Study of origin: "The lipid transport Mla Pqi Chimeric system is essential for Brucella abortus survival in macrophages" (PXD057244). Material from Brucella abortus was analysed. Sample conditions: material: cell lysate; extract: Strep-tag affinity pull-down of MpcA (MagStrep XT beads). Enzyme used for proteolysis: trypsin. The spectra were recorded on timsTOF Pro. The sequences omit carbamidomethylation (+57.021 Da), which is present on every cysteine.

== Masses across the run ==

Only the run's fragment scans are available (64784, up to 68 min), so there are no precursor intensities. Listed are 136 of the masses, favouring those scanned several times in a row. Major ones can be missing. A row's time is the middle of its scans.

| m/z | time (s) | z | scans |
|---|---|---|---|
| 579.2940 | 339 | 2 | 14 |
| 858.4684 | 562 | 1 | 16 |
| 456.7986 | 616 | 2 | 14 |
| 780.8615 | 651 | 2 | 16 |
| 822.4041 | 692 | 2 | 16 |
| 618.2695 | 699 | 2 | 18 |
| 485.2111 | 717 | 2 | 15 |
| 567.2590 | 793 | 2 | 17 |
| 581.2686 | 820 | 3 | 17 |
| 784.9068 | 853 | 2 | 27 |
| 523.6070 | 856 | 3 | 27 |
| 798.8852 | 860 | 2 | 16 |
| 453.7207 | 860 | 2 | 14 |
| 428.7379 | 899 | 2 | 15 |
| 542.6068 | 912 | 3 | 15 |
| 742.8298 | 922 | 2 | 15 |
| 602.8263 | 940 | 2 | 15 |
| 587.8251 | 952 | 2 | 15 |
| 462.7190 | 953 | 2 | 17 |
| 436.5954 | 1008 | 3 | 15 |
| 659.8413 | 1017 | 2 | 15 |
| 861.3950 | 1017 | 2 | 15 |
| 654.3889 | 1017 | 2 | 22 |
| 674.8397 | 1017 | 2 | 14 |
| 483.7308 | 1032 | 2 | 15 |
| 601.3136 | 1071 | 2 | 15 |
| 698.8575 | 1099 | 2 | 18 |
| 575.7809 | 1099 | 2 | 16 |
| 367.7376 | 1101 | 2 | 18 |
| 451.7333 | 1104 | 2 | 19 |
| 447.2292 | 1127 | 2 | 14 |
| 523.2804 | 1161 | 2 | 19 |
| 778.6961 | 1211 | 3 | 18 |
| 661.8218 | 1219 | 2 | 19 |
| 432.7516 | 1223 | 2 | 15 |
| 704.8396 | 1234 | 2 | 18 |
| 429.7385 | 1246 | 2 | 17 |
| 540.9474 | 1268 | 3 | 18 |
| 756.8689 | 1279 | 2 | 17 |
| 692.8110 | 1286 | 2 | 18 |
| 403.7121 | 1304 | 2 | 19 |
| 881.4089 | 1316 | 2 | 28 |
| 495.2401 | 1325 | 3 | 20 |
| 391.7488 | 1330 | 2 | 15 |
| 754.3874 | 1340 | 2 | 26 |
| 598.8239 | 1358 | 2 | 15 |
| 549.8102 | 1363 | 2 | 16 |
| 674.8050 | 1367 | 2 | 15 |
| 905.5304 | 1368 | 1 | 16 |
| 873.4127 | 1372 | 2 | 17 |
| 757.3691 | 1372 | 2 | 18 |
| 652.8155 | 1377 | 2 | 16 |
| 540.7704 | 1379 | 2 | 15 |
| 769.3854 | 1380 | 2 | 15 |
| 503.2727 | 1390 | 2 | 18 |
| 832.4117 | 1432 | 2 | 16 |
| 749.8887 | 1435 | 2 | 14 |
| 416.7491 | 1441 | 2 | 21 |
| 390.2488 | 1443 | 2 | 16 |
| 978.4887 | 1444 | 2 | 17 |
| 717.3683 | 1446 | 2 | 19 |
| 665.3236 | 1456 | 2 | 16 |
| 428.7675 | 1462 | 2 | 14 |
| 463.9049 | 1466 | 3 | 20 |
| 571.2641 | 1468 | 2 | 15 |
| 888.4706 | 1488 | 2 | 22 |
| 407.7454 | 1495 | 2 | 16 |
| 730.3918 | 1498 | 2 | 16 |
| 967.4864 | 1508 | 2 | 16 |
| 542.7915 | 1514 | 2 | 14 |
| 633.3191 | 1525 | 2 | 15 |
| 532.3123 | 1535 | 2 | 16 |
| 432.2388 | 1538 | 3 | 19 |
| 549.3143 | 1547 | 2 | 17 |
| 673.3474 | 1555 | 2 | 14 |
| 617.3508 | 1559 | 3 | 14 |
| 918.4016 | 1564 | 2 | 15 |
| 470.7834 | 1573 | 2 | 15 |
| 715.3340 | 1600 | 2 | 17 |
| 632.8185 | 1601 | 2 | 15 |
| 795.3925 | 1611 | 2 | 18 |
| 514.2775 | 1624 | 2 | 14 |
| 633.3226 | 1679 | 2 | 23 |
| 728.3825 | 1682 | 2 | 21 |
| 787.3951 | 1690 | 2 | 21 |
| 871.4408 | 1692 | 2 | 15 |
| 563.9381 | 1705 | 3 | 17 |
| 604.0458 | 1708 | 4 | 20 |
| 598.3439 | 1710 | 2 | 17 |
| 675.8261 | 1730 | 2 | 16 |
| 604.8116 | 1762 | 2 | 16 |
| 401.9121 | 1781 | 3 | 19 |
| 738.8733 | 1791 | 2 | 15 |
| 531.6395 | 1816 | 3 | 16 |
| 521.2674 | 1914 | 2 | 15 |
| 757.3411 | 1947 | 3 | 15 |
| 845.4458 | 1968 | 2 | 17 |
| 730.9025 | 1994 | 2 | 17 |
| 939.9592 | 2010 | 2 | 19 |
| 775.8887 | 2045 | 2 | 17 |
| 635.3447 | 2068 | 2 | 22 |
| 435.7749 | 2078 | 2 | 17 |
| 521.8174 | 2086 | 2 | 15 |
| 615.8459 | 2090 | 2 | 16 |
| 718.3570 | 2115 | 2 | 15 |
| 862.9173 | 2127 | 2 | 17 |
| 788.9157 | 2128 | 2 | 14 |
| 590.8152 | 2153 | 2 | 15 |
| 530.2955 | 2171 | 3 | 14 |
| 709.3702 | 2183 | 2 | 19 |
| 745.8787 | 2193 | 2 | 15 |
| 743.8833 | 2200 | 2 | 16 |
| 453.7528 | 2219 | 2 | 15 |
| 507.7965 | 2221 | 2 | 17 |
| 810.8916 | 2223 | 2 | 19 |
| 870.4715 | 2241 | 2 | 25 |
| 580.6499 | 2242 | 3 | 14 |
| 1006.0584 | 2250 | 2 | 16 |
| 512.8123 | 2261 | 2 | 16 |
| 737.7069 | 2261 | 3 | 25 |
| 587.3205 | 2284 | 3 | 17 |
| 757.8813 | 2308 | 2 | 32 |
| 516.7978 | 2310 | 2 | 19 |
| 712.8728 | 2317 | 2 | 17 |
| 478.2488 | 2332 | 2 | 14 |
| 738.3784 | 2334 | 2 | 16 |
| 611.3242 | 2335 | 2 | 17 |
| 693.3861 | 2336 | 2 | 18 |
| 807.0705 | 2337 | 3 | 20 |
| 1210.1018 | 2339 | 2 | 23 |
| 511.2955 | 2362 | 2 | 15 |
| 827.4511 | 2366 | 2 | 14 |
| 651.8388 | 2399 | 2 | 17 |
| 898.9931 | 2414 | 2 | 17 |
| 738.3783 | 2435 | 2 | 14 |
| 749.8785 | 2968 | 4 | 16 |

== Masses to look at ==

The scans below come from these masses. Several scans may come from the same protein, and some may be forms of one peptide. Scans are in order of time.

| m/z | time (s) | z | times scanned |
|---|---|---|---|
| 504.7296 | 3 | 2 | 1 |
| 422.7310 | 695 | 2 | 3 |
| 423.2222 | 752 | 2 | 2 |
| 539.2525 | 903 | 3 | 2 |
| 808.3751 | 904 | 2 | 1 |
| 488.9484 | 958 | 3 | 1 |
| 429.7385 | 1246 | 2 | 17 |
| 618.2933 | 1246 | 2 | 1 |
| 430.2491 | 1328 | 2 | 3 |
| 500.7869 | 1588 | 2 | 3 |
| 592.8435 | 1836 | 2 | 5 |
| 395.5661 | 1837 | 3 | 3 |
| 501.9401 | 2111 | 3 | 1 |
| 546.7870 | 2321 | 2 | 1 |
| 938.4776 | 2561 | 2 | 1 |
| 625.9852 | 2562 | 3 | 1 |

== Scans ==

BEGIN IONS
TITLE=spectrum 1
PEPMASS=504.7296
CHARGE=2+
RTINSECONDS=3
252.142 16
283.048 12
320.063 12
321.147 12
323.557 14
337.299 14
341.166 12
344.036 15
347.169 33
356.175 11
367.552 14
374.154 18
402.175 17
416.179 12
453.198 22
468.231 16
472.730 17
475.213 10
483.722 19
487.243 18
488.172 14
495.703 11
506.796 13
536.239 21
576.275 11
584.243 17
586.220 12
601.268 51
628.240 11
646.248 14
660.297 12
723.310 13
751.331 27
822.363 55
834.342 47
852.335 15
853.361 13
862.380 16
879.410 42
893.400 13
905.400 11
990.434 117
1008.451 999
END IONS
Top candidate: EGGFDRGDR
Match probability: 90%
Protein: Small ribosomal subunit protein bS6 (rpsF, Q57ER2)
Fragment matches:
| m/z | ion |
|---|---|
| 252.142 | y4^2 |
| 347.169 | y3 |
| 488.172 | b5-H2O |
| 601.268 | y5-NH3 |
| 834.342 | b8 |
| 862.380 | y8-NH3 |
| 879.410 | y8 |
| 1008.451 | p |

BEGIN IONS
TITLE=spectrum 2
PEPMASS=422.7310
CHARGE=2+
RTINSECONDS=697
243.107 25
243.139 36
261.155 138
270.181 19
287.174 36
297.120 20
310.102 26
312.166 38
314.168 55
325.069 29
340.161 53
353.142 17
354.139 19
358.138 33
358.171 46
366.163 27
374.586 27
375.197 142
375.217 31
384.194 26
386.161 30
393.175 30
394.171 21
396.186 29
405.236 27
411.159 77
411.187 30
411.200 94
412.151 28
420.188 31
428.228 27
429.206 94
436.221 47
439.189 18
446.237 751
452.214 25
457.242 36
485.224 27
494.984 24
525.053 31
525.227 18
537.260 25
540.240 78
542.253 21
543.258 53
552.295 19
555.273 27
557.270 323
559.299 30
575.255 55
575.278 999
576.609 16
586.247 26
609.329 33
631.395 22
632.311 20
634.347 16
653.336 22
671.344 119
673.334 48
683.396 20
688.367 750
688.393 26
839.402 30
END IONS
Top candidate: GVLEANGGK
Match probability: 99%
Protein: Small ribosomal subunit protein bS6 (rpsF, Q57ER2)
Fragment matches:
| m/z | ion |
|---|---|
| 243.107 | int ANG |
| 261.155 | y3 |
| 270.181 | b3 |
| 314.168 | int LEA |
| 358.171 | y4-NH3 |
| 375.197 | y4 |
| 429.206 | y5-NH3 |
| 446.237 | y5 |
| 557.270 | y6-H2O |
| 575.278 | y6 |
| 671.344 | y7-NH3 |
| 688.367 | y7 |

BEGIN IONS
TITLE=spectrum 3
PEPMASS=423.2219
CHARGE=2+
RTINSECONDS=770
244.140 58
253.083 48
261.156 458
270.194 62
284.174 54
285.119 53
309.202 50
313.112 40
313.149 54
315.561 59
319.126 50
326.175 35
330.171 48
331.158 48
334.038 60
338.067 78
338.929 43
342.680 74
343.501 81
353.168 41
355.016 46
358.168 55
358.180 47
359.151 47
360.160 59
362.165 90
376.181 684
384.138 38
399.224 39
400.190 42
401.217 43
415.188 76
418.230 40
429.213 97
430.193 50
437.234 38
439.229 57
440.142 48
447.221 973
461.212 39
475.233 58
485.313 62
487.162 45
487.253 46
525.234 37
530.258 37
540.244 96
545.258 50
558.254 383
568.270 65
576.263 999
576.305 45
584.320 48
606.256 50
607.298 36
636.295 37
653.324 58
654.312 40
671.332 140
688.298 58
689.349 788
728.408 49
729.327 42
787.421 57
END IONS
Against scan 2, this peptide measures about 0.98 Da heavier. Shared peaks include that scan's y3. Shifted by that mass: scan 2's y4 to 376.181, y5 to 447.221, y6 to 576.263, y7 to 689.349.
Top candidate: GVLEAN[+0.9840]GGK
Match probability: 99%
Protein: Small ribosomal subunit protein bS6 (rpsF, Q57ER2)
Fragment matches:
| m/z | ion |
|---|---|
| 261.156 | y3 |
| 376.181 | y4 |
| 399.224 | b4 |
| 430.193 | y5-NH3 |
| 447.221 | y5 |
| 558.254 | y6-H2O |
| 576.263 | y6 |
| 671.332 | y7-H2O |
| 689.349 | y7 |

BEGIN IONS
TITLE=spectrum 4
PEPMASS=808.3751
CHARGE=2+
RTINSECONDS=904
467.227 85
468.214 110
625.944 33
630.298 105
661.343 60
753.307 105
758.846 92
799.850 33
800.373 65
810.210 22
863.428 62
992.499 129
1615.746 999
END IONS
Top candidate: VEEHEEGQSAMLTR
Match probability: 60%
Next best: something else (prob. 40%)
Protein: Small ribosomal subunit protein bS6 (rpsF, Q57ER2), if the peptide is right
Fragment matches:
| m/z | ion |
|---|---|
| 661.343 | y6-NH3 |
| 753.307 | b6 |
| 758.846 | y13^2 |
| 799.850 | p-NH3^2 |
| 863.428 | y8 |
| 992.499 | y9 |
| 1615.746 | p |

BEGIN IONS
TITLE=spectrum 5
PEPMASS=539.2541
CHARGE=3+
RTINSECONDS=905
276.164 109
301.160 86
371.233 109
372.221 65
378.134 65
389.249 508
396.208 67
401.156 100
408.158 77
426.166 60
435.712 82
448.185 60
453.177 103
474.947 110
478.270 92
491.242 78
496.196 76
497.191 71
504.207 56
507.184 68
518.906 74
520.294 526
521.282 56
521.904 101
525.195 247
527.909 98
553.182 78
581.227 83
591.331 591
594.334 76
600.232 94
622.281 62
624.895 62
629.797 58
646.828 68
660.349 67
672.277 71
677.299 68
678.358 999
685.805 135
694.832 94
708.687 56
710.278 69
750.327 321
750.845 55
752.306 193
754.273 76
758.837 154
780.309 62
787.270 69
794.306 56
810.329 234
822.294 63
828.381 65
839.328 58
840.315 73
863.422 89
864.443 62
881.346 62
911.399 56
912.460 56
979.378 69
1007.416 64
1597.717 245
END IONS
Top candidate: VEEHEEGQSAMLTR
Match probability: 99%
Protein: Small ribosomal subunit protein bS6 (rpsF, Q57ER2)
Fragment matches:
| m/z | ion |
|---|---|
| 276.164 | y2 |
| 372.221 | y3-NH3 |
| 389.249 | y3 |
| 504.207 | b9-H2O^2 |
| 520.294 | y4 |
| 525.195 | int EEHE |
| 591.331 | y5 |
| 629.797 | y11^2 |
| 660.349 | y6-H2O |
| 678.358 | y6 |
| 685.805 | y12-NH3^2 |
| 750.327 | y13-NH3^2 |
| 758.837 | y13^2 |
| 810.329 | b7 |
| 1007.416 | b9-H2O |

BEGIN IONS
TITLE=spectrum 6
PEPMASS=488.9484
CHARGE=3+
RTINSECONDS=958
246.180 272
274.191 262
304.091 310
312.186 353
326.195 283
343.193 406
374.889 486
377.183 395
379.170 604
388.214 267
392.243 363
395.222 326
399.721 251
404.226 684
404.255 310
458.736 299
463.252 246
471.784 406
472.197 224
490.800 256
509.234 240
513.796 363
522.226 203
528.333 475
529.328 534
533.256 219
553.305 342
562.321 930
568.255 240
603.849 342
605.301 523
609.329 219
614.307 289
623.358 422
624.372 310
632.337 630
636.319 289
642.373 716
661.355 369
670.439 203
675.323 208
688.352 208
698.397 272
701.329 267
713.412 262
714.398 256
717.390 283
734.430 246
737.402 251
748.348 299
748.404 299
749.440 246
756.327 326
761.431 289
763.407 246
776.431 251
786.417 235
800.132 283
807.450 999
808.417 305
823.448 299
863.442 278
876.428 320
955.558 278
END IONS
Top candidate: no confident match

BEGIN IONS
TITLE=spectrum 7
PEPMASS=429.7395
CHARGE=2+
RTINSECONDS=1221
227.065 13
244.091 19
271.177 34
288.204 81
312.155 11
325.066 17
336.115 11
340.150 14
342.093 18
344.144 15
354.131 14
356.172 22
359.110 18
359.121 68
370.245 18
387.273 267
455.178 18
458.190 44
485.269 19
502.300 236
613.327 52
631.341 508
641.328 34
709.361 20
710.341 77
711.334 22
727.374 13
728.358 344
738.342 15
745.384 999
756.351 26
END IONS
Top candidate: INEDVLR
Match probability: 99%
Protein: Small ribosomal subunit protein bS6 (rpsF, Q57ER2)
Fragment matches:
| m/z | ion |
|---|---|
| 244.091 | int NE |
| 271.177 | y2-NH3 |
| 288.204 | y2 |
| 340.150 | b3-NH3 |
| 344.144 | int EDV |
| 359.121 | int NED |
| 370.245 | y3-NH3 |
| 387.273 | y3 |
| 455.178 | b4-NH3 |
| 458.190 | int NEDV |
| 485.269 | y4-NH3 |
| 502.300 | y4 |
| 613.327 | y5-H2O |
| 631.341 | y5 |
| 727.374 | y6-H2O |
| 728.358 | y6-NH3 |
| 745.384 | y6 |

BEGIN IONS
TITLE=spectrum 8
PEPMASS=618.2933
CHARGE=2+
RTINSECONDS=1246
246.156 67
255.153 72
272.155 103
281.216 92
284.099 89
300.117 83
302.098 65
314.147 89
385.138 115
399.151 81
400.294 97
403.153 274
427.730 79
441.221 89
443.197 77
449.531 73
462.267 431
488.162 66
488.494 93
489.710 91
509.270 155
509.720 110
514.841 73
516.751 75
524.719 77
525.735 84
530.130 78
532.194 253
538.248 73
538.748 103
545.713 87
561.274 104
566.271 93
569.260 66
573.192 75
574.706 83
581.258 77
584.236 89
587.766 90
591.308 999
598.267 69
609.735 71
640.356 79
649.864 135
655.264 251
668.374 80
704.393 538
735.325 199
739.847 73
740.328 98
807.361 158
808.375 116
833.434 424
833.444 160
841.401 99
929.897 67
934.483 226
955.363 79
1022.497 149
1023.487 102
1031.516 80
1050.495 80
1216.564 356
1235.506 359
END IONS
Top candidate: DADTEIETVSR
Match probability: 99%
Protein: Shikimate kinase (aroK, Q57AM8)
Fragment matches:
| m/z | ion |
|---|---|
| 302.098 | b3 |
| 385.138 | b4-H2O |
| 462.267 | y4 |
| 516.751 | y9-NH3^2 |
| 591.308 | y5 |
| 704.393 | y6 |
| 833.434 | y7 |
| 934.483 | y8 |

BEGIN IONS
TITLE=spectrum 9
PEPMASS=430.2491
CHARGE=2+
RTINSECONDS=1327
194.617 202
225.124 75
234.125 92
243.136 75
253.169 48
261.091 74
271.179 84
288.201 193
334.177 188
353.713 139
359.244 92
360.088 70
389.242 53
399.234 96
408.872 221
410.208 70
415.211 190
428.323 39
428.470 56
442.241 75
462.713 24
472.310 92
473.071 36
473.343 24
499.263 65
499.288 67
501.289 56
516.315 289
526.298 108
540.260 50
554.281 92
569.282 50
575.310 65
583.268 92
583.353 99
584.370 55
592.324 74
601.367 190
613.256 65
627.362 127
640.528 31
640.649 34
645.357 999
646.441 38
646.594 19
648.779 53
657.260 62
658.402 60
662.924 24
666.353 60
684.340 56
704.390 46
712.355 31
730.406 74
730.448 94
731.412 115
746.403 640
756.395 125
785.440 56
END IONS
Top candidate: LTEVELR
Match probability: 95%
Protein: Transcriptional regulator, MerR family (BruAb1_1992, Q57AP0)
Fragment matches:
| m/z | ion |
|---|---|
| 271.179 | y2-NH3 |
| 288.201 | y2 |
| 399.234 | y3-H2O |
| 499.288 | y4-NH3 |
| 516.315 | y4 |
| 554.281 | b5-H2O |
| 645.357 | y5 |
| 746.403 | y6 |

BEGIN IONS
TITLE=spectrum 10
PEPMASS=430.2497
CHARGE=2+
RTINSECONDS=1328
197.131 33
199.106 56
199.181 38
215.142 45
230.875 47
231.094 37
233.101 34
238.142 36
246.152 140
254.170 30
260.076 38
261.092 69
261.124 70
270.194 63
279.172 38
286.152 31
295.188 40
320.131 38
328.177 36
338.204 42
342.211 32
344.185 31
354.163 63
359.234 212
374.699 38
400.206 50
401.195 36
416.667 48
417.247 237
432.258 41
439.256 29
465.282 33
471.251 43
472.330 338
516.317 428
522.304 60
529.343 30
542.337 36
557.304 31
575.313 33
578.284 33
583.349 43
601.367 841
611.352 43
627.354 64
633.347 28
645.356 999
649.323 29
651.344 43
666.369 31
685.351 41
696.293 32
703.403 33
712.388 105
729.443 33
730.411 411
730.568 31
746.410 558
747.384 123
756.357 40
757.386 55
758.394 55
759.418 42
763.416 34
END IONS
Same precursor as scan 9 and at about the same time. Shared peaks include that scan's y4, y5 and y6.
Top candidate: LTEVELR
Match probability: 95%
Protein: Transcriptional regulator, MerR family (BruAb1_1992, Q57AP0)
Fragment matches:
| m/z | ion |
|---|---|
| 197.131 | b2-H2O |
| 215.142 | b2 |
| 270.194 | y2-H2O |
| 344.185 | b3 |
| 417.247 | y3 |
| 471.251 | int EVEL |
| 516.317 | y4 |
| 627.354 | y5-H2O |
| 645.356 | y5 |
| 746.410 | y6 |

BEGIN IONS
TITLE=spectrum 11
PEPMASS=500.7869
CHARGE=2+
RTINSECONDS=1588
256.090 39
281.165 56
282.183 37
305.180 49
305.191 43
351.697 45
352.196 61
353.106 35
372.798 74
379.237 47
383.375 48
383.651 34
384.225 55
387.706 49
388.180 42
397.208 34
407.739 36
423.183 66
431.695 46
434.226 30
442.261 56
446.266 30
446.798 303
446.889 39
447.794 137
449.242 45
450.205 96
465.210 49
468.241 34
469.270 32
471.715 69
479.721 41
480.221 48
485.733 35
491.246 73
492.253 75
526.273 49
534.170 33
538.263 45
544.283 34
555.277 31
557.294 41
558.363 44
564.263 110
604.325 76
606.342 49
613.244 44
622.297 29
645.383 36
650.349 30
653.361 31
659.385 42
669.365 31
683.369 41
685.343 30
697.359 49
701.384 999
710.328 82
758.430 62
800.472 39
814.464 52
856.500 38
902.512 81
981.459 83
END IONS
Top candidate: VSIPIGEASK
Match probability: 99%
Protein: Transcriptional regulator, MerR family (BruAb1_1992, Q57AP0)
Fragment matches:
| m/z | ion |
|---|---|
| 282.183 | b3-H2O |
| 305.180 | y3 |
| 379.237 | b4-H2O |
| 397.208 | int PIGE |
| 407.739 | y8^2 |
| 434.226 | y4 |
| 491.246 | y5 |
| 555.277 | int PIGEAS |
| 604.325 | y6 |
| 683.369 | y7-H2O |
| 701.384 | y7 |
| 814.464 | y8 |

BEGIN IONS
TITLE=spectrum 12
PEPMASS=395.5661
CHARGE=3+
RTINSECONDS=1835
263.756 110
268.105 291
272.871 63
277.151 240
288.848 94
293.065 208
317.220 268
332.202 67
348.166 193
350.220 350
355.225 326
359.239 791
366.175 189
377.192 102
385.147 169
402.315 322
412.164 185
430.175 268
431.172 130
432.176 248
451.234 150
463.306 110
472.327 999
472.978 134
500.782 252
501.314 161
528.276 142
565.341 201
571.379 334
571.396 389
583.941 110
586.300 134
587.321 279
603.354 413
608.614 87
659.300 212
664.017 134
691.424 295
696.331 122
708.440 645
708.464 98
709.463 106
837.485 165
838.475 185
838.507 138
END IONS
Top candidate: ALYEHVLLAR
Match probability: 99%
Protein: Small ribosomal subunit protein bS6 (rpsF, Q57ER2)
Fragment matches:
| m/z | ion |
|---|---|
| 348.166 | int EHV-H2O |
| 350.220 | int HVL |
| 359.239 | y3 |
| 366.175 | int EHV |
| 472.327 | y4 |
| 500.782 | y8^2 |
| 571.396 | y5 |
| 691.424 | y6-NH3 |
| 708.440 | y6 |
| 837.485 | y7 |

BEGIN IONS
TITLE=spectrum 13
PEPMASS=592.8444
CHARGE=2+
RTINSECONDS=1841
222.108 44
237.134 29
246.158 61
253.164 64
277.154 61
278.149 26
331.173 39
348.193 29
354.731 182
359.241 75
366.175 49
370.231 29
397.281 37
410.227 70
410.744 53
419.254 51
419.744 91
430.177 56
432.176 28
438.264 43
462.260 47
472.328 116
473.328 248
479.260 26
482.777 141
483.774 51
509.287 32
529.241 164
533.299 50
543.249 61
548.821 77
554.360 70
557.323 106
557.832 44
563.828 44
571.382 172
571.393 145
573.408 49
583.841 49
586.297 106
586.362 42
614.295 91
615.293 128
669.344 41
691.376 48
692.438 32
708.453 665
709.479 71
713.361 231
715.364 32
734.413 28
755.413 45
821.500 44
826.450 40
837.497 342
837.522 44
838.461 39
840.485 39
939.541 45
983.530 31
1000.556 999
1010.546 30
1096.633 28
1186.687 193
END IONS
The same neutral mass as scan 12, at another charge and at about the same time. Recurring here: that scan's y3, y4, y5, y6 and y7.
Top candidate: ALYEHVLLAR
Match probability: 99%
Protein: Small ribosomal subunit protein bS6 (rpsF, Q57ER2)
Fragment matches:
| m/z | ion |
|---|---|
| 237.134 | int HV |
| 246.158 | y2 |
| 277.154 | int LY |
| 348.193 | b3 |
| 354.731 | y6^2 |
| 359.241 | y3 |
| 397.281 | int VLLA |
| 410.744 | y7-NH3^2 |
| 419.254 | y7^2 |
| 472.328 | y4 |
| 479.260 | int EHVL |
| 529.241 | int YEHV |
| 548.821 | y9-NH3^2 |
| 554.360 | y5-NH3 |
| 557.323 | y9^2 |
| 571.393 | y5 |
| 583.841 | p-H2O^2 |
| 586.297 | a5 |
| 614.295 | b5 |
| 708.453 | y6 |
| 713.361 | b6 |
| 826.450 | b7 |
| 837.497 | y7 |
| 939.541 | b8 |
| 983.530 | y8-NH3 |
| 1000.556 | y8 |
| 1096.633 | y9-NH3 |

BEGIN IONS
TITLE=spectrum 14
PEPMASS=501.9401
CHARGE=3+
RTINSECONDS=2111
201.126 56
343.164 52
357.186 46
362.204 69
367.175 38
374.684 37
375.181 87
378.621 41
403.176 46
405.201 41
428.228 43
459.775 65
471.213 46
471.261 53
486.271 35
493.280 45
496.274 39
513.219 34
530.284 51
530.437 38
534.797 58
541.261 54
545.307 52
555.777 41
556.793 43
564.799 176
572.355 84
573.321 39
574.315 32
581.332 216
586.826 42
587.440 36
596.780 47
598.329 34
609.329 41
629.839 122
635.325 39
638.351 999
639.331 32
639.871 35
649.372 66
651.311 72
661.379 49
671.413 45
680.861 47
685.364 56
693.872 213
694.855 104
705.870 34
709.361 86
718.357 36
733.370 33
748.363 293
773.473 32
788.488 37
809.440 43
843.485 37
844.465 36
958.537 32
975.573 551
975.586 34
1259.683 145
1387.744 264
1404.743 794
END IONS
Top candidate: VENWGLRPLTYR
Match probability: 99%
Protein: Small ribosomal subunit protein bS6 (rpsF, Q57ER2)
Fragment matches:
| m/z | ion |
|---|---|
| 201.126 | a2 |
| 343.164 | b3 |
| 428.228 | b7^2 |
| 459.775 | y7^2 |
| 496.274 | p-NH3^3 |
| 581.332 | y9^2 |
| 629.839 | y10-NH3^2 |
| 638.351 | y10^2 |
| 649.372 | y5 |
| 693.872 | y11-H2O^2 |
| 958.537 | y8-NH3 |
| 975.573 | y8 |
| 1404.743 | y11 |

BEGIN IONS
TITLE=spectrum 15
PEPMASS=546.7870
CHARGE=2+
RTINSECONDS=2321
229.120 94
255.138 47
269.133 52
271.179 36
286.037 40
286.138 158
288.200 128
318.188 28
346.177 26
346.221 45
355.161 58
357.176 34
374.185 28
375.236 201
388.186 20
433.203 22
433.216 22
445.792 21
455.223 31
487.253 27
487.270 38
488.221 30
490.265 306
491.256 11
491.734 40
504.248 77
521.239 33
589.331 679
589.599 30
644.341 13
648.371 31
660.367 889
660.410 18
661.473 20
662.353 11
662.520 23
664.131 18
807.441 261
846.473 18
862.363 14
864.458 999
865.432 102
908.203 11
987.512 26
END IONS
Top candidate: DLGFAVDSIR
Match probability: 99%
Protein: Transcriptional regulator, MerR family (BruAb1_1992, Q57AP0)
Fragment matches:
| m/z | ion |
|---|---|
| 229.120 | b2 |
| 271.179 | y2-NH3 |
| 286.138 | b3 |
| 288.200 | y2 |
| 375.236 | y3 |
| 433.203 | b4 |
| 490.265 | y4 |
| 504.248 | b5 |
| 589.331 | y5 |
| 660.367 | y6 |
| 807.441 | y7 |
| 864.458 | y8 |

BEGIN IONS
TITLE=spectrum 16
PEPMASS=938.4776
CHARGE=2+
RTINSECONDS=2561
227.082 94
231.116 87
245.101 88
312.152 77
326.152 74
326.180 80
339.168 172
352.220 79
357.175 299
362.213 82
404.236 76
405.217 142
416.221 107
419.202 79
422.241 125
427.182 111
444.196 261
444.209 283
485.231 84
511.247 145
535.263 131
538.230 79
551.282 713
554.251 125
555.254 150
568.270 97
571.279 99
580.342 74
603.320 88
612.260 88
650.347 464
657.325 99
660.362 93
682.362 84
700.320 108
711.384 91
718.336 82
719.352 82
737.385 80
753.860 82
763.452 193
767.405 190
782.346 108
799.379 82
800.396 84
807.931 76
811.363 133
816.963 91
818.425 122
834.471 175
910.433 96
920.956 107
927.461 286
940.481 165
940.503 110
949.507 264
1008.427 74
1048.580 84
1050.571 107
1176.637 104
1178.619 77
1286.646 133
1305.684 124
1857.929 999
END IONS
Top candidate: QDISQQQVDALVEQFK
Match probability: 99%
Protein: Small ribosomal subunit protein bS6 (rpsF, Q57ER2)
Fragment matches:
| m/z | ion |
|---|---|
| 339.168 | b3-H2O |
| 357.175 | b3 |
| 405.217 | y3-NH3 |
| 422.241 | y3 |
| 427.182 | b4-NH3 |
| 444.209 | b4 |
| 551.282 | y4 |
| 554.251 | b5-H2O |
| 650.347 | y5 |
| 700.320 | b6 |
| 807.931 | y14-H2O^2 |
| 811.363 | b7-NH3 |
| 834.471 | y7 |
| 910.433 | b8-NH3 |
| 927.461 | b8 |
| 949.507 | y8 |
| 1048.580 | y9 |
| 1176.637 | y10 |

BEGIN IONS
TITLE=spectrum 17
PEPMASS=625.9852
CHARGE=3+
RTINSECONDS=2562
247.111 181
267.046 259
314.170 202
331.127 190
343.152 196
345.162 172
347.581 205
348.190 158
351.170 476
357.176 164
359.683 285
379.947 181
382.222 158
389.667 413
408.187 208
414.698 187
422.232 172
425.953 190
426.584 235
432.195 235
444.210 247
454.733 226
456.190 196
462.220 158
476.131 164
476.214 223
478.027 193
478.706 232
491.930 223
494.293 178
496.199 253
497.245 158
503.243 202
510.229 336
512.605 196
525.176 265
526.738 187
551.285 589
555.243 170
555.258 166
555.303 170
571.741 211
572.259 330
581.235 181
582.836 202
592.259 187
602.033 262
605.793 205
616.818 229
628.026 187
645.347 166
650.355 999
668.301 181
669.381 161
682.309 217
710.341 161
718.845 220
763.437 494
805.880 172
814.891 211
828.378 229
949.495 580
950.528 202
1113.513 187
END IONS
Same neutral mass as scan 16, at another charge and at about the same time. The peaks in common include that scan's b3, b4, y3, y4, y5 and y8.
Top candidate: QDISQQQVDALVEQFK
Match probability: 99%
Protein: Small ribosomal subunit protein bS6 (rpsF, Q57ER2)
Fragment matches:
| m/z | ion |
|---|---|
| 357.176 | b3 |
| 382.222 | y6^2 |
| 422.232 | y3 |
| 444.210 | b4 |
| 551.285 | y4 |
| 555.243 | b5-NH3 |
| 572.259 | b5 |
| 650.355 | y5 |
| 682.309 | b6-H2O |
| 763.437 | y6 |
| 828.378 | b7 |
| 949.495 | y8 |
| 1113.513 | b10 |

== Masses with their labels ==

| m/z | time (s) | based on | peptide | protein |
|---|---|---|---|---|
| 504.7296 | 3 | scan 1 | EGGFDRGDR | rpsF |
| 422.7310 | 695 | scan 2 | GVLEANGGK | rpsF |
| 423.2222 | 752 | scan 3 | GVLEAN[+0.9840]GGK | rpsF |
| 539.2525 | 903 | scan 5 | VEEHEEGQSAMLTR | rpsF |
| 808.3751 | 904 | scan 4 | VEEHEEGQSAMLTR (uncertain) | rpsF, if the peptide is right |
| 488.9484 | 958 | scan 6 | no label | - |
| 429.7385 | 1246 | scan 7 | INEDVLR | rpsF |
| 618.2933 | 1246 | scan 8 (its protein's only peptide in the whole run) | DADTEIETVSR | aroK (rests on one peptide) |
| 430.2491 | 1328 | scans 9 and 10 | LTEVELR | Transcriptional regulator, MerR family (Q57AP0) |
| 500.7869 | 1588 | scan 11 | VSIPIGEASK | Transcriptional regulator, MerR family (Q57AP0) |
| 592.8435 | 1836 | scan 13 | ALYEHVLLAR | rpsF |
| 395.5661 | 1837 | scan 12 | ALYEHVLLAR | rpsF |
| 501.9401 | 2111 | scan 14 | VENWGLRPLTYR | rpsF |
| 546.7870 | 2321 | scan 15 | DLGFAVDSIR | Transcriptional regulator, MerR family (Q57AP0) |
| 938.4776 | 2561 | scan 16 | QDISQQQVDALVEQFK | rpsF |
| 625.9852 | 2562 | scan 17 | QDISQQQVDALVEQFK | rpsF |

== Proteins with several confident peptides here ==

- Scans 1, 2, 3, 5, 7, 12, 13, 14, 16 and 17: 7 peptides of Small ribosomal subunit protein bS6 (rpsF, Q57ER2). These scans cover residues 2-36, 40-51, 81-87, 93-106 and 123-131 of its 148 residues. Scan 4 may belong here too.
- Scans 9, 10, 11 and 15: 3 peptides of Transcriptional regulator, MerR family (BruAb1_1992, Q57AP0). These scans cover residues 2-11, 58-67 and 91-97 of its 140 residues.